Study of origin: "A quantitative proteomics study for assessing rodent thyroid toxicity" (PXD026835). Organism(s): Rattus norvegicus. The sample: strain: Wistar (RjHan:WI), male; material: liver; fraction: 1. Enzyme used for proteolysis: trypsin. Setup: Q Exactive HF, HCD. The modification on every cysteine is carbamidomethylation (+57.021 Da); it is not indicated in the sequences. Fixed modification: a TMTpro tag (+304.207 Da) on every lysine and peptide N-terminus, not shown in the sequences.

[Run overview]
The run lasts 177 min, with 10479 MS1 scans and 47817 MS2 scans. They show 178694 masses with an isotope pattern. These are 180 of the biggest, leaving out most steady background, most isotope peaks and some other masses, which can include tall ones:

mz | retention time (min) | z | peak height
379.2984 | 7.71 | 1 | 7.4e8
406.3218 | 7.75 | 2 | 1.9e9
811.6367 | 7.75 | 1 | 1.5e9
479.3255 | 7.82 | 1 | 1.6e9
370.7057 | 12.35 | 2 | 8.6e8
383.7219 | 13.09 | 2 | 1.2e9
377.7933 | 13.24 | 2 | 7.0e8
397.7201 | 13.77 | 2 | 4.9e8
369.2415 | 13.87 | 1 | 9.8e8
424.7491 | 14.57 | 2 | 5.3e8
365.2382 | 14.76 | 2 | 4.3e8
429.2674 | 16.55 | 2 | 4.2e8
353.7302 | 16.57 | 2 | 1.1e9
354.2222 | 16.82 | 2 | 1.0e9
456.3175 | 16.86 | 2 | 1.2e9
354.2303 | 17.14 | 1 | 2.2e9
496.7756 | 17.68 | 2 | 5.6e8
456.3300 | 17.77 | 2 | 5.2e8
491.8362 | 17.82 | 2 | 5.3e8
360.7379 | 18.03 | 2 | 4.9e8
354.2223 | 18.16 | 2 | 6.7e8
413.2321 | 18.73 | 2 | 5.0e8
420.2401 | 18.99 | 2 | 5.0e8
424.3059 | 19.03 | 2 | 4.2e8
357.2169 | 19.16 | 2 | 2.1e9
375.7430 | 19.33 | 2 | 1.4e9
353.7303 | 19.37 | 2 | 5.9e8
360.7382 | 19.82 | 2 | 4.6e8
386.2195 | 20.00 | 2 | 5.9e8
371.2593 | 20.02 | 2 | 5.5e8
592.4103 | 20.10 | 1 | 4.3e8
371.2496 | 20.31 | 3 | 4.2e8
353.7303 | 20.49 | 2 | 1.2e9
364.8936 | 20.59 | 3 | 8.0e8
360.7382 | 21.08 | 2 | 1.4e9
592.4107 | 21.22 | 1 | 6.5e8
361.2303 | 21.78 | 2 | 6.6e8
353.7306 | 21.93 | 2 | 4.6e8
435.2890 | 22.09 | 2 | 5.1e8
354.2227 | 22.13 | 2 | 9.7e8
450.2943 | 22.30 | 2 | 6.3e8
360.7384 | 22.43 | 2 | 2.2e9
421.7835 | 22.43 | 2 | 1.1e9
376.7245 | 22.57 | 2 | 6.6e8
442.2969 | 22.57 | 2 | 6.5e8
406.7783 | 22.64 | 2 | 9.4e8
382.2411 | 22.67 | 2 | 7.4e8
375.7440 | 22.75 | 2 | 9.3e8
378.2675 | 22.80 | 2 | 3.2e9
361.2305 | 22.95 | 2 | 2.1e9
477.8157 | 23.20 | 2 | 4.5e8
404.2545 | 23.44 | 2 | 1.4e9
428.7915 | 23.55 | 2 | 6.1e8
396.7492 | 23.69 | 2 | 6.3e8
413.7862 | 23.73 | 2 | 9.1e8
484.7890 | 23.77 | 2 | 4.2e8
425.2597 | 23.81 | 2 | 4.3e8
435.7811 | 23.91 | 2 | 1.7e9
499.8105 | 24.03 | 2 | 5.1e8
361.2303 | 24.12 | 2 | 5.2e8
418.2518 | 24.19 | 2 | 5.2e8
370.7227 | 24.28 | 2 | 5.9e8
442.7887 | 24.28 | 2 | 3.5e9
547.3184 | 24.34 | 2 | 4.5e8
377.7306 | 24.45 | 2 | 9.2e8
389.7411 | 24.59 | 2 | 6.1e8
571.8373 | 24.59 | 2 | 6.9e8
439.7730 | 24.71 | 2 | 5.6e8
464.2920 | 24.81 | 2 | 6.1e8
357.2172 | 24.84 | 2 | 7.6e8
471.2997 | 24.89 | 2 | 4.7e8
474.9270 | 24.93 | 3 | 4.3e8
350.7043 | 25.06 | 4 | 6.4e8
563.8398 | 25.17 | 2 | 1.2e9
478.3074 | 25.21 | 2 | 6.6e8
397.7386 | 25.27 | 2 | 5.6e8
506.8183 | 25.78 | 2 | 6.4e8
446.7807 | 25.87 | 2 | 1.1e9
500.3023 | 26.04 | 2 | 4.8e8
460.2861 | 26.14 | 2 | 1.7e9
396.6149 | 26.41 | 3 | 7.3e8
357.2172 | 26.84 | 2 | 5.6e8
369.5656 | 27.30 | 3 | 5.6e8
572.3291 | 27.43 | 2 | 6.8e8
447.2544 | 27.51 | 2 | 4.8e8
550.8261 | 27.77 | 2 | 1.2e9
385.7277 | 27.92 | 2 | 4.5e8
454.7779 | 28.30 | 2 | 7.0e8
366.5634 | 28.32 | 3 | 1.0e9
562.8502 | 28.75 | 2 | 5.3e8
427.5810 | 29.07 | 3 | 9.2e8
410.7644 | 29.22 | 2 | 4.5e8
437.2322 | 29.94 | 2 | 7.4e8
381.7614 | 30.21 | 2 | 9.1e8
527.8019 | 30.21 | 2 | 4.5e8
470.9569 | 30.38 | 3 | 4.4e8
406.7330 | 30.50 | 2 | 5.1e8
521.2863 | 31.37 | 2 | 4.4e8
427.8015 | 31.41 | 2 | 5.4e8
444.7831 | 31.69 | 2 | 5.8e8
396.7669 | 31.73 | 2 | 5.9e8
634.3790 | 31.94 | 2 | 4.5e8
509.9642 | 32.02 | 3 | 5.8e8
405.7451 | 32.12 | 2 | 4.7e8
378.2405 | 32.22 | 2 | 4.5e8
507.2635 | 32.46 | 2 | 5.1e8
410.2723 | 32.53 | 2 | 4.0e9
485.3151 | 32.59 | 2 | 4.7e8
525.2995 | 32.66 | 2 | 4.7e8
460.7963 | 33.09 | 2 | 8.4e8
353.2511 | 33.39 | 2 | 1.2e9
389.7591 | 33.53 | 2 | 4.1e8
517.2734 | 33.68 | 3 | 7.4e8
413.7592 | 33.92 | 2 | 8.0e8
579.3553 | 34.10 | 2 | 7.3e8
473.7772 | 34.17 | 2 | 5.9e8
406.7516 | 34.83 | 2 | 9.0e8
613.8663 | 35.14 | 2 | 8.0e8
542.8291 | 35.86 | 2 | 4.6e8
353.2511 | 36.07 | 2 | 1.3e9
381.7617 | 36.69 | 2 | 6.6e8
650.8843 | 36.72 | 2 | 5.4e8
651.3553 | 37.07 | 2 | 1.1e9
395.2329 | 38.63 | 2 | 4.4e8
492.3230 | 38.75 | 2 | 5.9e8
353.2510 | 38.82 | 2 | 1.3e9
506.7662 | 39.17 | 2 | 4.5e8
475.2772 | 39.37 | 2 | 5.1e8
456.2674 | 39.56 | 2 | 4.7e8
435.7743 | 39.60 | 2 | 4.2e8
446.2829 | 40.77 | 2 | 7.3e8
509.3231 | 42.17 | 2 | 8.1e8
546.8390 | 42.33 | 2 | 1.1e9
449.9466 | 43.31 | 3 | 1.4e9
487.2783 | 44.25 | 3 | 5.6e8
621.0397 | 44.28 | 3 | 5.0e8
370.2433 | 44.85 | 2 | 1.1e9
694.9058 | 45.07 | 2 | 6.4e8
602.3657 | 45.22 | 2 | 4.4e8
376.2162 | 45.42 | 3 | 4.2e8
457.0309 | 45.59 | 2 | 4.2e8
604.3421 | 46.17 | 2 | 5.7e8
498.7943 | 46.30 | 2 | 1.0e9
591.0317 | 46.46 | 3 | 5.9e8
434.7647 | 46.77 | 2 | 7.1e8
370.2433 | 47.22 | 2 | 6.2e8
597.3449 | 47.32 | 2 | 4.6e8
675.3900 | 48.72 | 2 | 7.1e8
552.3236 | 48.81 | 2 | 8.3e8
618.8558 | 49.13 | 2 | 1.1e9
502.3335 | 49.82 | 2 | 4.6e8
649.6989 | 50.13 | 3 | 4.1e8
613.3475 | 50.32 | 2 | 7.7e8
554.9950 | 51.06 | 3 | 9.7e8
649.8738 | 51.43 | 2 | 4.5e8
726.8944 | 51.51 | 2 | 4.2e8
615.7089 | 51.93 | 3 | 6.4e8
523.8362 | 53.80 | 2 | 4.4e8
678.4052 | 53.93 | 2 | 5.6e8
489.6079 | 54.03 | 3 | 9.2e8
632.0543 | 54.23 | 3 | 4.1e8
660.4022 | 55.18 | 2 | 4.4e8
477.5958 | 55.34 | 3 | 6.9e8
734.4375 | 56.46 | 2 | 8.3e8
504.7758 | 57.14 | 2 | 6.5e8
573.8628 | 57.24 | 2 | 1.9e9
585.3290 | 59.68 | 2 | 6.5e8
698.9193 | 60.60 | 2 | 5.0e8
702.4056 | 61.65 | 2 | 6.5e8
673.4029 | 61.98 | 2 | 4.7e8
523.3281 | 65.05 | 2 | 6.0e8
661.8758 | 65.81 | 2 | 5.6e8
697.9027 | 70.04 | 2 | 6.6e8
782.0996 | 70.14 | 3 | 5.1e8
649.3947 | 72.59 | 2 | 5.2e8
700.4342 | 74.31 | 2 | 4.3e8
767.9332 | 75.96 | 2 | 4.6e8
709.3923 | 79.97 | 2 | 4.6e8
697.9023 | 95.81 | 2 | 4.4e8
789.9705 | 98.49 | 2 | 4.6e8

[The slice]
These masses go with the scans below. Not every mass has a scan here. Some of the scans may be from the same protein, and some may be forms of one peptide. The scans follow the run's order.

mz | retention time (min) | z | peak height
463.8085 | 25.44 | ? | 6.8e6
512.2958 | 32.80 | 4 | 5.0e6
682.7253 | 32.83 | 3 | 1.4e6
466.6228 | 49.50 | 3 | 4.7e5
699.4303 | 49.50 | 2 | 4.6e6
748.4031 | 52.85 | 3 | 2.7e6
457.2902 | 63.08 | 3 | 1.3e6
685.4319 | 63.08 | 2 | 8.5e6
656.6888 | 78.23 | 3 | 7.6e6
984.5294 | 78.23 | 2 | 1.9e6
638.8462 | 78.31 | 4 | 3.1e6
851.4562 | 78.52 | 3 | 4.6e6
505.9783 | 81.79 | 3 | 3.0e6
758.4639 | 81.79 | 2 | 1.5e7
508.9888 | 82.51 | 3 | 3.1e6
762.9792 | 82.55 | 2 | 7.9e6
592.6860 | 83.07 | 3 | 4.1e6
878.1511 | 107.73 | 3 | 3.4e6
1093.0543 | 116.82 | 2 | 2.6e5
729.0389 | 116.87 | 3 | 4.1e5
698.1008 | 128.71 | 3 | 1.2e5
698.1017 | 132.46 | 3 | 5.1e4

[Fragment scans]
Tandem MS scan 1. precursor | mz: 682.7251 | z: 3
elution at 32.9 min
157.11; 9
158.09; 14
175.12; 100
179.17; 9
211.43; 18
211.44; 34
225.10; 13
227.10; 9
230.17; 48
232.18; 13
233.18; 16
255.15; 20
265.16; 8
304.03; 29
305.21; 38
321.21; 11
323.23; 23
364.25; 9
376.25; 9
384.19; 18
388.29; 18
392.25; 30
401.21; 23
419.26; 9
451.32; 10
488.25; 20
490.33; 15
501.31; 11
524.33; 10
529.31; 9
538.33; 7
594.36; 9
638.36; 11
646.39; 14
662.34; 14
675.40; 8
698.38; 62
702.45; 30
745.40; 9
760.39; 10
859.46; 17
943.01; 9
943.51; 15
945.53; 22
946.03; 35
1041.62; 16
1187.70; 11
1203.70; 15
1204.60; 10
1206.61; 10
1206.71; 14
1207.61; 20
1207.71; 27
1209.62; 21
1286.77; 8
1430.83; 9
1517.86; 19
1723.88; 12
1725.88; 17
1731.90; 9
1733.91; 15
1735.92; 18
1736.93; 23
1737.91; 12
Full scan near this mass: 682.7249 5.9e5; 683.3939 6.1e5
Proposed sequence: SHSSGVGKPLSPER
Match confidence: 0.99
Source protein: Histidine ammonia-lyase (Hal, P21213)
Fragment assignments:
175.12  y1
401.21  y3
488.25  y4
698.38  y6
1187.70  y8
594.36  y8 2+
1286.77  y9
1430.83  y11
1517.86  y12
392.25  b1
529.31  b2
265.16  b2 2+
760.39  b5
859.46  b6
157.11  y1-H2O
158.09  y1-NH3
384.19  y3-NH3
364.25  a1
501.31  a2
305.21  tag ion

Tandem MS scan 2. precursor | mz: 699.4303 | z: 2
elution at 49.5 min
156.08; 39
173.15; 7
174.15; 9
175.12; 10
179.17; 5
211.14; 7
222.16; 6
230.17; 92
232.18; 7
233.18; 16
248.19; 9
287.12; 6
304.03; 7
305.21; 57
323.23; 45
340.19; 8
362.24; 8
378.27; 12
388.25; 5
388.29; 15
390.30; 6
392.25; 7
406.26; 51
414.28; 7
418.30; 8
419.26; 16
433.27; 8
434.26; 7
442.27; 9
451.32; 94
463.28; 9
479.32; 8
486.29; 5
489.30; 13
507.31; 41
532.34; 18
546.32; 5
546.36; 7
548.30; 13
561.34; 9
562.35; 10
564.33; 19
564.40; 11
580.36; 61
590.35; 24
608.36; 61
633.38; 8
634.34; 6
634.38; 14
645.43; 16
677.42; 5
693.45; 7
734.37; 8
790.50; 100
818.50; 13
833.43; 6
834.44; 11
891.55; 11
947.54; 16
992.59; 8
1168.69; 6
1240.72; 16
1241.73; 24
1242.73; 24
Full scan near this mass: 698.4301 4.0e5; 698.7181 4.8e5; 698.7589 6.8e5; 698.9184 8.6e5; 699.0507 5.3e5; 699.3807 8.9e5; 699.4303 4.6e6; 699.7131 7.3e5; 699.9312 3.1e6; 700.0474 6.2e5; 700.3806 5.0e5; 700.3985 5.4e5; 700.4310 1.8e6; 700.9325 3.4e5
Proposed sequence: TTTPLEK
Match confidence: 0.99
Source protein: Histidine ammonia-lyase (Hal, P21213)
Fragment assignments:
451.32  y1
580.36  y2
693.45  y3
790.50  y4
891.55  y5
992.59  y6
406.26  b1
507.31  b2
608.36  b3
818.50  b5
947.54  b6
562.35  y2-H2O
489.30  b2-H2O
590.35  b3-H2O
378.27  a1
479.32  a2
211.14  int(PL)
340.19  int(PLE)
305.21  tag ion

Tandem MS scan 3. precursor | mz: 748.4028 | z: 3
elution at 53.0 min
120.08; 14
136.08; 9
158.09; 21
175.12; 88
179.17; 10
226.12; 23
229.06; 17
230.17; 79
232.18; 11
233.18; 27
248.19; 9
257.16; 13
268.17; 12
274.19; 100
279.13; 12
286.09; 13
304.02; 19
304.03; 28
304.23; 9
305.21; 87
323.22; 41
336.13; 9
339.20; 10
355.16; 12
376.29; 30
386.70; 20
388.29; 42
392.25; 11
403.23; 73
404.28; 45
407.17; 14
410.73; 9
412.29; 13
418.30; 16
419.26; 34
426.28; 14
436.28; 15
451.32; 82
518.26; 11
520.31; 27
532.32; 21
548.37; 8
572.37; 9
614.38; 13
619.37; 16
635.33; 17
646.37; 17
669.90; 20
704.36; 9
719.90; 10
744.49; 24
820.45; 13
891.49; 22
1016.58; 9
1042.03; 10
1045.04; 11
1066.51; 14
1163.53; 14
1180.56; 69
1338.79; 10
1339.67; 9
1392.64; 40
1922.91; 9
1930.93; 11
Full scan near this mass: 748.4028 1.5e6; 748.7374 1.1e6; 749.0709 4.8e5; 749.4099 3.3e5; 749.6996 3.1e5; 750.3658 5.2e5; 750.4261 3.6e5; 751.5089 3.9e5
Proposed sequence: NKPDNGGFTSVDEVR
Match confidence: 0.99
Source protein: Histidine ammonia-lyase (Hal, P21213)
Fragment assignments:
175.12  y1
274.19  y2
403.23  y3
518.26  y4
704.36  y6
1066.51  y10
1180.56  y11
1392.64  y13
419.26  b1
426.28  b2 2+
532.32  b4 2+
646.37  b7 2+
719.90  b8 2+
158.09  y1-NH3
257.16  y2-NH3
1163.53  y11-NH3
120.08  immonium F
305.21  tag ion

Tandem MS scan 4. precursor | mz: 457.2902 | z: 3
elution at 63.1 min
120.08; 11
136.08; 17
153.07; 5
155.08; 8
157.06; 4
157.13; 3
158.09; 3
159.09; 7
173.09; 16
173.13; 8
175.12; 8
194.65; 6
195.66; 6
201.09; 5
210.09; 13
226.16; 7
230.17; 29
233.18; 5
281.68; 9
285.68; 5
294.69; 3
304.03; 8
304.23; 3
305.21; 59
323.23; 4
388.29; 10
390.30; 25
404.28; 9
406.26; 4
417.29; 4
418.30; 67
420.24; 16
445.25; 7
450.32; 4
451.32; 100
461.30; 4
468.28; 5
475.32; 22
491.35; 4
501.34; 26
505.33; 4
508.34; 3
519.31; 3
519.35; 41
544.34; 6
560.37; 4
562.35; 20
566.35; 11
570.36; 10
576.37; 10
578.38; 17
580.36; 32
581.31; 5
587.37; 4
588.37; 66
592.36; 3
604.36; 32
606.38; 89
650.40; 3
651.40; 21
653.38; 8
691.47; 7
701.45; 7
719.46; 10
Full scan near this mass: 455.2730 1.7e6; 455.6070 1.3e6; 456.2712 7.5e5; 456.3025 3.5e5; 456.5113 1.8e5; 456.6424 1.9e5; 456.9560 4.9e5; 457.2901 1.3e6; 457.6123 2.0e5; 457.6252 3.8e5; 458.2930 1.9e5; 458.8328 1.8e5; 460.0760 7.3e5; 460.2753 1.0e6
Proposed sequence: LTSIAEK
Match confidence: 0.95
Source protein: Histidine ammonia-lyase (Hal, P21213)
Fragment assignments:
451.32  y1
226.16  y1 2+
580.36  y2
651.40  y3
418.30  b1
519.35  b2
606.38  b3
719.46  b4
562.35  y2-H2O
281.68  y2-H2O 2+
501.34  b2-H2O
588.37  b3-H2O
701.45  b4-H2O
390.30  a1
491.35  a2
578.38  a3
691.47  a4
173.09  int(AE-CO)
201.09  int(AE)
305.21  tag ion

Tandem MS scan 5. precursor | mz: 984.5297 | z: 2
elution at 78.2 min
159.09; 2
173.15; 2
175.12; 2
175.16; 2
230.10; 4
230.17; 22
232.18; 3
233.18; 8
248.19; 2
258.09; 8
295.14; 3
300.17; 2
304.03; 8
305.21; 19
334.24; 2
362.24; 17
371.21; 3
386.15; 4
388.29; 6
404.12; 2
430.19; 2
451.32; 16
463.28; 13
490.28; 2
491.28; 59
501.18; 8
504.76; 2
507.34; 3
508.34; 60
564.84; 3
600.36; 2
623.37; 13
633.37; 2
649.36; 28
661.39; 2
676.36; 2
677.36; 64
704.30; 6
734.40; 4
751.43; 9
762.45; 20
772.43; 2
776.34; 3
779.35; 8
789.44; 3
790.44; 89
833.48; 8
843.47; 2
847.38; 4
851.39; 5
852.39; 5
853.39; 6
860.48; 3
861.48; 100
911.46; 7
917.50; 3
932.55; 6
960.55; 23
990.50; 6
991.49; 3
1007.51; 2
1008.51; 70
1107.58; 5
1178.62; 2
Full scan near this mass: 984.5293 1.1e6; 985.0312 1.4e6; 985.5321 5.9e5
Proposed sequence: GEWLAVPCQDGK
Match confidence: 0.99
Source protein: Histidine ammonia-lyase (Hal, P21213)
Fragment assignments:
451.32  y1
508.34  y2
623.37  y3
751.43  y4
911.46  y5
1008.51  y6
504.76  y6 2+
1107.58  y7
1178.62  y8
362.24  b1
491.28  b2
677.36  b3
790.44  b4
861.48  b5
960.55  b6
734.40  y4-NH3
990.50  y6-H2O
991.49  y6-NH3
772.43  b4-H2O
843.47  b5-H2O
334.24  a1
463.28  a2
649.36  a3
762.45  a4
833.48  a5
932.55  a6
230.10  int(PC-CO)
258.09  int(PC)
300.17  int(WL)
371.21  int(WLA)
386.15  int(PCQ)
404.12  int(CQD)
501.18  int(PCQD)
159.09  immonium W
305.21  tag ion

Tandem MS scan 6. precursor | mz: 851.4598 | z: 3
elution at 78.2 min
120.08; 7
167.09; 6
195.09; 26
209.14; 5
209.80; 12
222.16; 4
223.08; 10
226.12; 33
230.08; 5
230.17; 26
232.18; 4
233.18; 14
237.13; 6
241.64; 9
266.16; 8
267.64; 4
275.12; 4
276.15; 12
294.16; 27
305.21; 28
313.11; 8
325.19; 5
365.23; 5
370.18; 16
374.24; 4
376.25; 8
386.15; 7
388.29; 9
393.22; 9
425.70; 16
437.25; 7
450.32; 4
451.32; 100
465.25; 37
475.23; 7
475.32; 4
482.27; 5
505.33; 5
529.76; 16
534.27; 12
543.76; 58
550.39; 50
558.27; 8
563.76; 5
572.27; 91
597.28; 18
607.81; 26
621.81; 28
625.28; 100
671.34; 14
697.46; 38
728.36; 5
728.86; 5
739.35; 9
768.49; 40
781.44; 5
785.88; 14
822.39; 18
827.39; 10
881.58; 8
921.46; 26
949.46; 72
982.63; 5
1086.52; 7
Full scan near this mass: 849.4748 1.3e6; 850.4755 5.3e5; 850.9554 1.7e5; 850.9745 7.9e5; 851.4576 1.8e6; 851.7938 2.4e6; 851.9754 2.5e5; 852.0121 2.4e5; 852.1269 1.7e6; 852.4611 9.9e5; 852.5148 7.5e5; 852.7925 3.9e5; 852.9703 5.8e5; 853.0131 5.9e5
Proposed sequence: CCPQVHGVVNDTIAFVK
Match confidence: 0.99
Source protein: Histidine ammonia-lyase (Hal, P21213)
Fragment assignments:
451.32  y1
550.39  y2
697.46  y3
768.49  y4
881.58  y5
982.63  y6
465.25  b1
625.28  b2
949.46  b5
1086.52  b6
543.76  b6 2+
572.27  b7 2+
621.81  b8 2+
671.34  b9 2+
728.36  b10 2+
785.88  b11 2+
563.76  b7-NH3 2+
827.39  b12-H2O 2+
437.25  a1
597.28  a2
921.46  a5
167.09  int(HG-CO)
195.09  int(HG)
209.14  int(VH-CO)
226.12  int(PQ)
230.08  int(ND)
237.13  int(VH)
294.16  int(VHG)
325.19  int(PQV)
386.15  int(CPQ)
393.22  int(VHGV)
120.08  immonium F
305.21  tag ion
728.86  b10 2+ iso1

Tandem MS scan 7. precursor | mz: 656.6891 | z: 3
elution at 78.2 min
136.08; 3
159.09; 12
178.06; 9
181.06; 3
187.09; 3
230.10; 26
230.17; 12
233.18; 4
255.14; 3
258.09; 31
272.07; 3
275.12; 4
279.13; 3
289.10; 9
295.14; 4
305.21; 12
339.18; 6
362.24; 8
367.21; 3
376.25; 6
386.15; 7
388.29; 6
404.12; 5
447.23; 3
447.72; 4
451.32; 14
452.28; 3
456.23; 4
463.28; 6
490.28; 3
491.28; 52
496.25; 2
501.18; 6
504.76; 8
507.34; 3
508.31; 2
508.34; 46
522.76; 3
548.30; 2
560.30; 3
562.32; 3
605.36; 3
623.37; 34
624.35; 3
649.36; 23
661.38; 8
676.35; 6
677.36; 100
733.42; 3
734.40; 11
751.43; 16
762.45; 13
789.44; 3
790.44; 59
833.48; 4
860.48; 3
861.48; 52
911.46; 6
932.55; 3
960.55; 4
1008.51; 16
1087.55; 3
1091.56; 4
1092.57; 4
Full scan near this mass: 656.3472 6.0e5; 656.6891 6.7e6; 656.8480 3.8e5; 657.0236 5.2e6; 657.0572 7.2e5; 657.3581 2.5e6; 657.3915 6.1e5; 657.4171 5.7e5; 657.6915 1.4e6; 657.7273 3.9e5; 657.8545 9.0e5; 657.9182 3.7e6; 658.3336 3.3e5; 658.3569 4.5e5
Same neutral mass as scan 5, in a different charge state and at about the same time. Shared peaks include scan 5's b6, y1, y2, y3, y4, y5, y6 and y6 2+.
Proposed sequence: GEWLAVPCQDGK
Match confidence: 0.99
Source protein: Histidine ammonia-lyase (Hal, P21213)
Fragment assignments:
451.32  y1
508.34  y2
623.37  y3
751.43  y4
911.46  y5
456.23  y5 2+
1008.51  y6
504.76  y6 2+
362.24  b1
491.28  b2
677.36  b3
790.44  b4
861.48  b5
960.55  b6
605.36  y3-H2O
733.42  y4-H2O
734.40  y4-NH3
367.21  y4-H2O 2+
447.23  y5-H2O 2+
447.72  y5-NH3 2+
496.25  y6-NH3 2+
463.28  a2
649.36  a3
762.45  a4
833.48  a5
932.55  a6
230.10  int(PC-CO)
258.09  int(PC)
289.10  int(CQ)
386.15  int(PCQ)
404.12  int(CQD)
501.18  int(PCQD)
159.09  immonium W
305.21  tag ion

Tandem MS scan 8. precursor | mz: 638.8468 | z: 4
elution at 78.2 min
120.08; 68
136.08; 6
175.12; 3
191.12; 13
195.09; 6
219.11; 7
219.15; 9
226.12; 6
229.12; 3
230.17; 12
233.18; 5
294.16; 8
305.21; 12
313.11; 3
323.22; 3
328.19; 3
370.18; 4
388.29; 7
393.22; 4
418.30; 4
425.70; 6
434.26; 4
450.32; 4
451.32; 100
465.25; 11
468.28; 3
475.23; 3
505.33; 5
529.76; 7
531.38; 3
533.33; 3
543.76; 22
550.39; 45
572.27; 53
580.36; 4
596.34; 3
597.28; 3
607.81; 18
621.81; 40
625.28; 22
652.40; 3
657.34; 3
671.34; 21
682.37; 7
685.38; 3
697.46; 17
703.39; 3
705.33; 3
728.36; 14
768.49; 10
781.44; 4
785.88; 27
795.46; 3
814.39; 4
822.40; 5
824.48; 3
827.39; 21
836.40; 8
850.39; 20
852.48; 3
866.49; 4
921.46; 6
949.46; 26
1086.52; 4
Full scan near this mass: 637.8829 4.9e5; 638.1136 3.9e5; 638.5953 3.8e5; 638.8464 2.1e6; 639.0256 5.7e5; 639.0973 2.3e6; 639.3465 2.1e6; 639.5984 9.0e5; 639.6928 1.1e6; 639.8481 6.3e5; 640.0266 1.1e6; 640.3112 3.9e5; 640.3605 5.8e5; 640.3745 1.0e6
The same neutral mass as scan 6, in a different charge state and at about the same time. The peaks in common include scan 6's b8 2+, b9 2+, b10 2+, b11 2+, y1, y2, y3 and y4.
Proposed sequence: CCPQVHGVVNDTIAFVK
Match confidence: 0.99
Source protein: Histidine ammonia-lyase (Hal, P21213)
Fragment assignments:
451.32  y1
550.39  y2
697.46  y3
768.49  y4
465.25  b1
625.28  b2
850.39  b4
949.46  b5
1086.52  b6
543.76  b6 2+
572.27  b7 2+
621.81  b8 2+
671.34  b9 2+
728.36  b10 2+
785.88  b11 2+
836.40  b12 2+
827.39  b12-H2O 2+
597.28  a2
822.40  a4
921.46  a5
191.12  int(AF-CO)
195.09  int(HG)
219.11  int(AF)
226.12  int(PQ)
294.16  int(VHG)
393.22  int(VHGV)
120.08  immonium F
305.21  tag ion

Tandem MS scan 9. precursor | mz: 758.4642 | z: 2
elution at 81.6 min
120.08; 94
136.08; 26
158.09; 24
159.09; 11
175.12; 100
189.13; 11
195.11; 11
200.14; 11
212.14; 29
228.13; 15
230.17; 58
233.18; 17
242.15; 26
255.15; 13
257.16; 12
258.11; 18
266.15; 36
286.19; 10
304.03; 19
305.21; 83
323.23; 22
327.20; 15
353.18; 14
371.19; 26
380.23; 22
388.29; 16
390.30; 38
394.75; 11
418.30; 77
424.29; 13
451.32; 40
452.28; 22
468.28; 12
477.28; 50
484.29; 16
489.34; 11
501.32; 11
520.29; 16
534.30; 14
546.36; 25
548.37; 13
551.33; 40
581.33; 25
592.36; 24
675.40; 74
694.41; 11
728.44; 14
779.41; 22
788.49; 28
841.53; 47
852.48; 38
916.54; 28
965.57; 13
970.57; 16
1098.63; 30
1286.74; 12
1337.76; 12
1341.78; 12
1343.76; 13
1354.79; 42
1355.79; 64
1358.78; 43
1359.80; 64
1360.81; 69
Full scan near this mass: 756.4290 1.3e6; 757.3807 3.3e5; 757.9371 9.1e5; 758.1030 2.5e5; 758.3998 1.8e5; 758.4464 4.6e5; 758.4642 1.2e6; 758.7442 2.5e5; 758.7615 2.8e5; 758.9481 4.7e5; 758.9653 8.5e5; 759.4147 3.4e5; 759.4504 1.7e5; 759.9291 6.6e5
Proposed sequence: LQELQVNLVR
Match confidence: 0.99
Source protein: Histidine ammonia-lyase (Hal, P21213)
Fragment assignments:
175.12  y1
501.32  y4
728.44  y6
841.53  y7
970.57  y8
1098.63  y9
418.30  b1
546.36  b2
675.40  b3
788.49  b4
916.54  b5
158.09  y1-NH3
257.16  y2-NH3
484.29  y4-NH3
390.30  a1
327.20  int(VNL)
353.18  int(QEL-H2O)
371.19  int(QEL)
305.21  tag ion

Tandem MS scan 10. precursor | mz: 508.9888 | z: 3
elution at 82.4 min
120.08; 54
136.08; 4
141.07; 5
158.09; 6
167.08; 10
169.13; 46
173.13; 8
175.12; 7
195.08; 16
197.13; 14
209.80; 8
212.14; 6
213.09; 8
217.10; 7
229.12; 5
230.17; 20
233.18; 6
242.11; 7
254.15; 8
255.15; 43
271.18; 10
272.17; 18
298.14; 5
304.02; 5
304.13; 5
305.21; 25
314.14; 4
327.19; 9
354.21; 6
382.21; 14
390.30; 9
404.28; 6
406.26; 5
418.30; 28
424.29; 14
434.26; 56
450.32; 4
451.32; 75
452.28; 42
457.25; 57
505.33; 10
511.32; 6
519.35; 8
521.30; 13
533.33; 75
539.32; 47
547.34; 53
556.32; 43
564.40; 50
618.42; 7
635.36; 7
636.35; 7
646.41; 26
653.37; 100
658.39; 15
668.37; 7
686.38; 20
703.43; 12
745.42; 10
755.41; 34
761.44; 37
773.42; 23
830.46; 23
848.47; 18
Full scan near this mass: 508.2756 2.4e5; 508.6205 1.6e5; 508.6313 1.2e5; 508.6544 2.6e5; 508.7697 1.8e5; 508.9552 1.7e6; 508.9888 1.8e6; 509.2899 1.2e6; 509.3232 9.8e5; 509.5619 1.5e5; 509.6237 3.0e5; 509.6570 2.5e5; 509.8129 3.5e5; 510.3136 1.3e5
Proposed sequence: EVIDSIIK
Match confidence: 0.99
Source protein: Histidine ammonia-lyase (Hal, P21213)
Fragment assignments:
451.32  y1
564.40  y2
434.26  b1
533.33  b2
646.41  b3
761.44  b4
848.47  b5
830.46  b5-H2O
406.26  a1
505.33  a2
618.42  a3
305.21  tag ion

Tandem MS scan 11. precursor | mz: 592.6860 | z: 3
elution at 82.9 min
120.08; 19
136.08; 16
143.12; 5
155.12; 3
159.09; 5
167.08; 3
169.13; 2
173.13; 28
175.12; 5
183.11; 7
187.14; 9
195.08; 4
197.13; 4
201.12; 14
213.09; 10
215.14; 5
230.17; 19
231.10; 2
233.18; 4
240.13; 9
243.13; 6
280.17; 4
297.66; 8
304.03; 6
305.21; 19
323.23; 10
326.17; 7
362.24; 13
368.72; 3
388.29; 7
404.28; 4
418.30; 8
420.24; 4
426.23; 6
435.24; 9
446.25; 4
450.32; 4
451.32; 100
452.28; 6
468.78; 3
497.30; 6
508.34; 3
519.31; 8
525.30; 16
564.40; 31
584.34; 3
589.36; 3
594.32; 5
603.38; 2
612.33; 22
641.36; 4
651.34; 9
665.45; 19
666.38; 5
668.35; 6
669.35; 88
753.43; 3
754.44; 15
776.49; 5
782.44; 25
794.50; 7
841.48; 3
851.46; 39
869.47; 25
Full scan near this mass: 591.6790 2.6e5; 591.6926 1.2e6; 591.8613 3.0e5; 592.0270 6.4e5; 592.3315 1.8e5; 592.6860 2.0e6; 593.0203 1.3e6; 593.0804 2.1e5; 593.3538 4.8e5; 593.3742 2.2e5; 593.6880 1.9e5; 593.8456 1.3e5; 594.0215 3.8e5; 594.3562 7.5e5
Proposed sequence: GYSGISLETLK
Match confidence: 0.99
Source protein: Histidine ammonia-lyase (Hal, P21213)
Fragment assignments:
451.32  y1
564.40  y2
665.45  y3
794.50  y4
362.24  b1
525.30  b2
612.33  b3
669.35  b4
782.44  b5
869.47  b6
776.49  y4-H2O
594.32  b3-H2O
651.34  b4-H2O
851.46  b6-H2O
497.30  a2
584.34  a3
641.36  a4
754.44  a5
841.48  a6
173.13  int(IS-CO)
183.11  int(IS-H2O)
187.14  int(TL-CO)
197.13  int(TL-H2O)
201.12  int(IS)
213.09  int(ET-H2O)
215.14  int(TL)
231.10  int(ET)
243.13  int(LE)
136.08  immonium Y
305.21  tag ion

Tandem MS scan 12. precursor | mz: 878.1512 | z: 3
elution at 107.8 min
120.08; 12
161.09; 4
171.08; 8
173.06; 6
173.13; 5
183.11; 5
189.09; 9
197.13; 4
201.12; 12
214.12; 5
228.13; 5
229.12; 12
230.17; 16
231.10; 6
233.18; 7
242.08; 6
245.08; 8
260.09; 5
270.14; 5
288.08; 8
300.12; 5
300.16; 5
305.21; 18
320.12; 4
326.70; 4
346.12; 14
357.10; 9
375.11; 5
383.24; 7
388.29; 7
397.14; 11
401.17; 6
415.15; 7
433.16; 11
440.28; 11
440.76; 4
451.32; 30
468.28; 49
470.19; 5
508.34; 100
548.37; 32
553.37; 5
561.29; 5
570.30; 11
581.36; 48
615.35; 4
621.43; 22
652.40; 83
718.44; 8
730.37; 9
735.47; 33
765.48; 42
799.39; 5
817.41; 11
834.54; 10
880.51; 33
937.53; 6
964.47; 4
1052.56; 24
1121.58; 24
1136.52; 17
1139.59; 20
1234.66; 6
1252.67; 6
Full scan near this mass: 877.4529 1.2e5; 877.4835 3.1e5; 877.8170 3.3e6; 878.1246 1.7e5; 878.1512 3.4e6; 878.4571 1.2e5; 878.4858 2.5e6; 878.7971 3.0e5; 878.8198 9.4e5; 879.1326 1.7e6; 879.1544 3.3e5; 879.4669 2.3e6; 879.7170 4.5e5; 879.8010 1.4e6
Proposed sequence: YIALDGDSLSTEDLVNLGK as its M+1 isotope
Match confidence: 0.99
Source protein: Histidine ammonia-lyase (Hal, P21213)
Fragment assignments:
451.32  y1
508.34  y2
621.43  y3
735.47  y4
834.54  y5
468.28  b1
581.36  b2
652.40  b3
765.48  b4
880.51  b5
937.53  b6
1052.56  b7
1139.59  b8
1252.67  b9
718.44  y4-NH3
1121.58  b8-H2O
1234.66  b9-H2O
440.28  a1
553.37  a2
161.09  int(ST-CO)
171.08  int(ST-H2O)
173.06  int(DG)
173.13  int(SL-CO)
183.11  int(SL-H2O)
189.09  int(ST)
201.12  int(SL)
214.12  int(VN)
228.13  int(NL)
229.12  int(LD)
231.10  int(TE)
242.08  int(GDS-H2O)
245.08  int(ED)
260.09  int(GDS)
288.08  int(DGD)
300.16  int(ALD)
346.12  int(TED)
375.11  int(DGDS)
401.17  int(LDGD)
433.16  int(STED)
305.21  tag ion

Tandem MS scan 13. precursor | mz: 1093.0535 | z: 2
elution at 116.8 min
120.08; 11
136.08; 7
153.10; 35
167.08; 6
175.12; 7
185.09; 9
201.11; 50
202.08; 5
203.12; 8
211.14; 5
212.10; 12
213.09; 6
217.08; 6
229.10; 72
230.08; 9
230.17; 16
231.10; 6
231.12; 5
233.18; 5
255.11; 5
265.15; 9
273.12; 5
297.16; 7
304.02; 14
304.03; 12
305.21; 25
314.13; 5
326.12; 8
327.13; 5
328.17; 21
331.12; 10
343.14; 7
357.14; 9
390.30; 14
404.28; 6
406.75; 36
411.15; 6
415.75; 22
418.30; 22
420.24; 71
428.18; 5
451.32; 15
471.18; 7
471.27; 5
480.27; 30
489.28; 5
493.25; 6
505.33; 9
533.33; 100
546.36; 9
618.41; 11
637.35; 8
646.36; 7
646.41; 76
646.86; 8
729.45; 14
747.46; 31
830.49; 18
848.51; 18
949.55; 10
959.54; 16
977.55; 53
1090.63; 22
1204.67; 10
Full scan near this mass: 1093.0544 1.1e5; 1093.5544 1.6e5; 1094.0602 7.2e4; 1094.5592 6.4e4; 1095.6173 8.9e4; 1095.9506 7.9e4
Proposed sequence: DIITTELNSATDNPMVF
Match confidence: 0.99
Source protein: Histidine ammonia-lyase (Hal, P21213)
Fragment assignments:
265.15  y2
493.25  y4
420.24  b1
533.33  b2
646.41  b3
747.46  b4
848.51  b5
977.55  b6
1090.63  b7
1204.67  b8
729.45  b4-H2O
830.49  b5-H2O
959.54  b6-H2O
505.33  a2
618.41  a3
949.55  a6
201.11  int(PM-CO)
202.08  int(NS)
203.12  int(MV-CO)
212.10  int(NP)
213.09  int(TE-H2O)
217.08  int(TD)
229.10  int(PM)
230.08  int(DN)
231.10  int(TE)
231.12  int(MV)
255.11  int(NSA-H2O)
273.12  int(NSA)
327.13  int(DNP)
328.17  int(PMV)
331.12  int(TDN)
343.14  int(NPM)
428.18  int(TDNP)
120.08  immonium F
305.21  tag ion

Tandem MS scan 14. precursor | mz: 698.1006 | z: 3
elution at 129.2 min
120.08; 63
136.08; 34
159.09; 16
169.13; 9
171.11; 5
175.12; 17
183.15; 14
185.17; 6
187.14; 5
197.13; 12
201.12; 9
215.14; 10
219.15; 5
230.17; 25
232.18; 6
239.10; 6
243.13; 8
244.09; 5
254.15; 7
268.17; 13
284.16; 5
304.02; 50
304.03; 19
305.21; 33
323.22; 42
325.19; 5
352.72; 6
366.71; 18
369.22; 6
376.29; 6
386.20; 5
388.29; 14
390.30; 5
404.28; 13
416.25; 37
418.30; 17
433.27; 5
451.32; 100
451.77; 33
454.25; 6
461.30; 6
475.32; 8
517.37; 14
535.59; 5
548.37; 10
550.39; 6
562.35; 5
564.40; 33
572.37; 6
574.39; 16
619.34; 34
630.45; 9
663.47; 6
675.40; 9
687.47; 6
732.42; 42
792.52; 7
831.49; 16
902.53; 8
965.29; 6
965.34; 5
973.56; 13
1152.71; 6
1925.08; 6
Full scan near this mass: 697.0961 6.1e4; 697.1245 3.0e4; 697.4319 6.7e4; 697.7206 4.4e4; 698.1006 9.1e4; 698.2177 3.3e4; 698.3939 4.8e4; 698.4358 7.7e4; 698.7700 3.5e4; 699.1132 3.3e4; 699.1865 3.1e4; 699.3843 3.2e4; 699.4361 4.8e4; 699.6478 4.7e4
Proposed sequence: QADIVAALTLEVLK
Match confidence: 0.99
Source protein: Histidine ammonia-lyase (Hal, P21213)
Fragment assignments:
451.32  y1
564.40  y2
663.47  y3
792.52  y4
433.27  b1
619.34  b3
732.42  b4
831.49  b5
902.53  b6
973.56  b7
305.21  tag ion

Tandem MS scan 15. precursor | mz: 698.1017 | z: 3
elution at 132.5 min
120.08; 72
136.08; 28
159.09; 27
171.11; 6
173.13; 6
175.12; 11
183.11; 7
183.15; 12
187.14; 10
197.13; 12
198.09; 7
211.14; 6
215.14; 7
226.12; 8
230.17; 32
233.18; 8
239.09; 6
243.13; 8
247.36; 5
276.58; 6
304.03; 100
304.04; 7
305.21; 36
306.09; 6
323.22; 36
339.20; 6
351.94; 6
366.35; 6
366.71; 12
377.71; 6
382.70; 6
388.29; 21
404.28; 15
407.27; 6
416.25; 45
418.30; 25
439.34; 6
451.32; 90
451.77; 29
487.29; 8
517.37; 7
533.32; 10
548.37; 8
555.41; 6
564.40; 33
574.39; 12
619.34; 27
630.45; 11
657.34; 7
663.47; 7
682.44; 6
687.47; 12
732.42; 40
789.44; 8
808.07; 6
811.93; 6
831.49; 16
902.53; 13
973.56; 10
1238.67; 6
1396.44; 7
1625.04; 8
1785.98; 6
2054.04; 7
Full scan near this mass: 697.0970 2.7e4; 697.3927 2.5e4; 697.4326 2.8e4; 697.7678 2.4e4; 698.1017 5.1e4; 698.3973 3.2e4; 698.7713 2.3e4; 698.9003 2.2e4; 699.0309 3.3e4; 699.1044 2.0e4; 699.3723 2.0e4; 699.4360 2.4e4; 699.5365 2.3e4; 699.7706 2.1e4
The same precursor as scan 14, but 3 min later. Shared peaks include scan 14's b3, b4, b5, b6, b7, y1, y2 and y3.
Proposed sequence: QADIVAALTLEVLK
Match confidence: 0.99
Source protein: Histidine ammonia-lyase (Hal, P21213)
Fragment assignments:
451.32  y1
564.40  y2
663.47  y3
619.34  b3
732.42  b4
831.49  b5
902.53  b6
973.56  b7
487.29  b2-NH3
305.21  tag ion

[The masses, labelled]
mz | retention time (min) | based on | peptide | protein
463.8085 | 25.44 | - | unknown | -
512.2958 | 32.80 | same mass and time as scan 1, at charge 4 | SHSSGVGKPLSPER | Hal
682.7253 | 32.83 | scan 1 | SHSSGVGKPLSPER | Hal
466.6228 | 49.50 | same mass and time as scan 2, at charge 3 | TTTPLEK | Hal
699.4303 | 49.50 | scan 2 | TTTPLEK | Hal
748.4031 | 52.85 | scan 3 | NKPDNGGFTSVDEVR | Hal
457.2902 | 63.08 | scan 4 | LTSIAEK | Hal
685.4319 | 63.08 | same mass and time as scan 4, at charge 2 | LTSIAEK | Hal
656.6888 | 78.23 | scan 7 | GEWLAVPCQDGK | Hal
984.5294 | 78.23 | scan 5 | GEWLAVPCQDGK | Hal
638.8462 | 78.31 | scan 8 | CCPQVHGVVNDTIAFVK | Hal
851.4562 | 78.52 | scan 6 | CCPQVHGVVNDTIAFVK | Hal
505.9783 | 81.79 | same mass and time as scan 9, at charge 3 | LQELQVNLVR | Hal
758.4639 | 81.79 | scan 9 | LQELQVNLVR | Hal
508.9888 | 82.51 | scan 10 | EVIDSIIK | Hal
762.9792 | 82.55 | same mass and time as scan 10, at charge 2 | EVIDSIIK | Hal
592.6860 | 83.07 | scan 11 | GYSGISLETLK | Hal
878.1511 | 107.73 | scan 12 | YIALDGDSLSTEDLVNLGK as its M+1 isotope | Hal
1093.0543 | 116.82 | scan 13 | DIITTELNSATDNPMVF | Hal
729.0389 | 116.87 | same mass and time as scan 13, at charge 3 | DIITTELNSATDNPMVF | Hal
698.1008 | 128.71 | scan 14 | QADIVAALTLEVLK | Hal
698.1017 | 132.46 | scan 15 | QADIVAALTLEVLK | Hal

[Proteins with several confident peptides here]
- Scans 1, 2, 3, 4, 5, 6, 7, 8, 9, 10, 11, 12, 13, 14 and 15: 12 peptides of Histidine ammonia-lyase (Hal, P21213). These scans cover residues 10-21, 38-52, 113-131, 138-144, 151-158, 183-206, 221-231, 329-342, 399-432 and 572-578 of its 657 residues.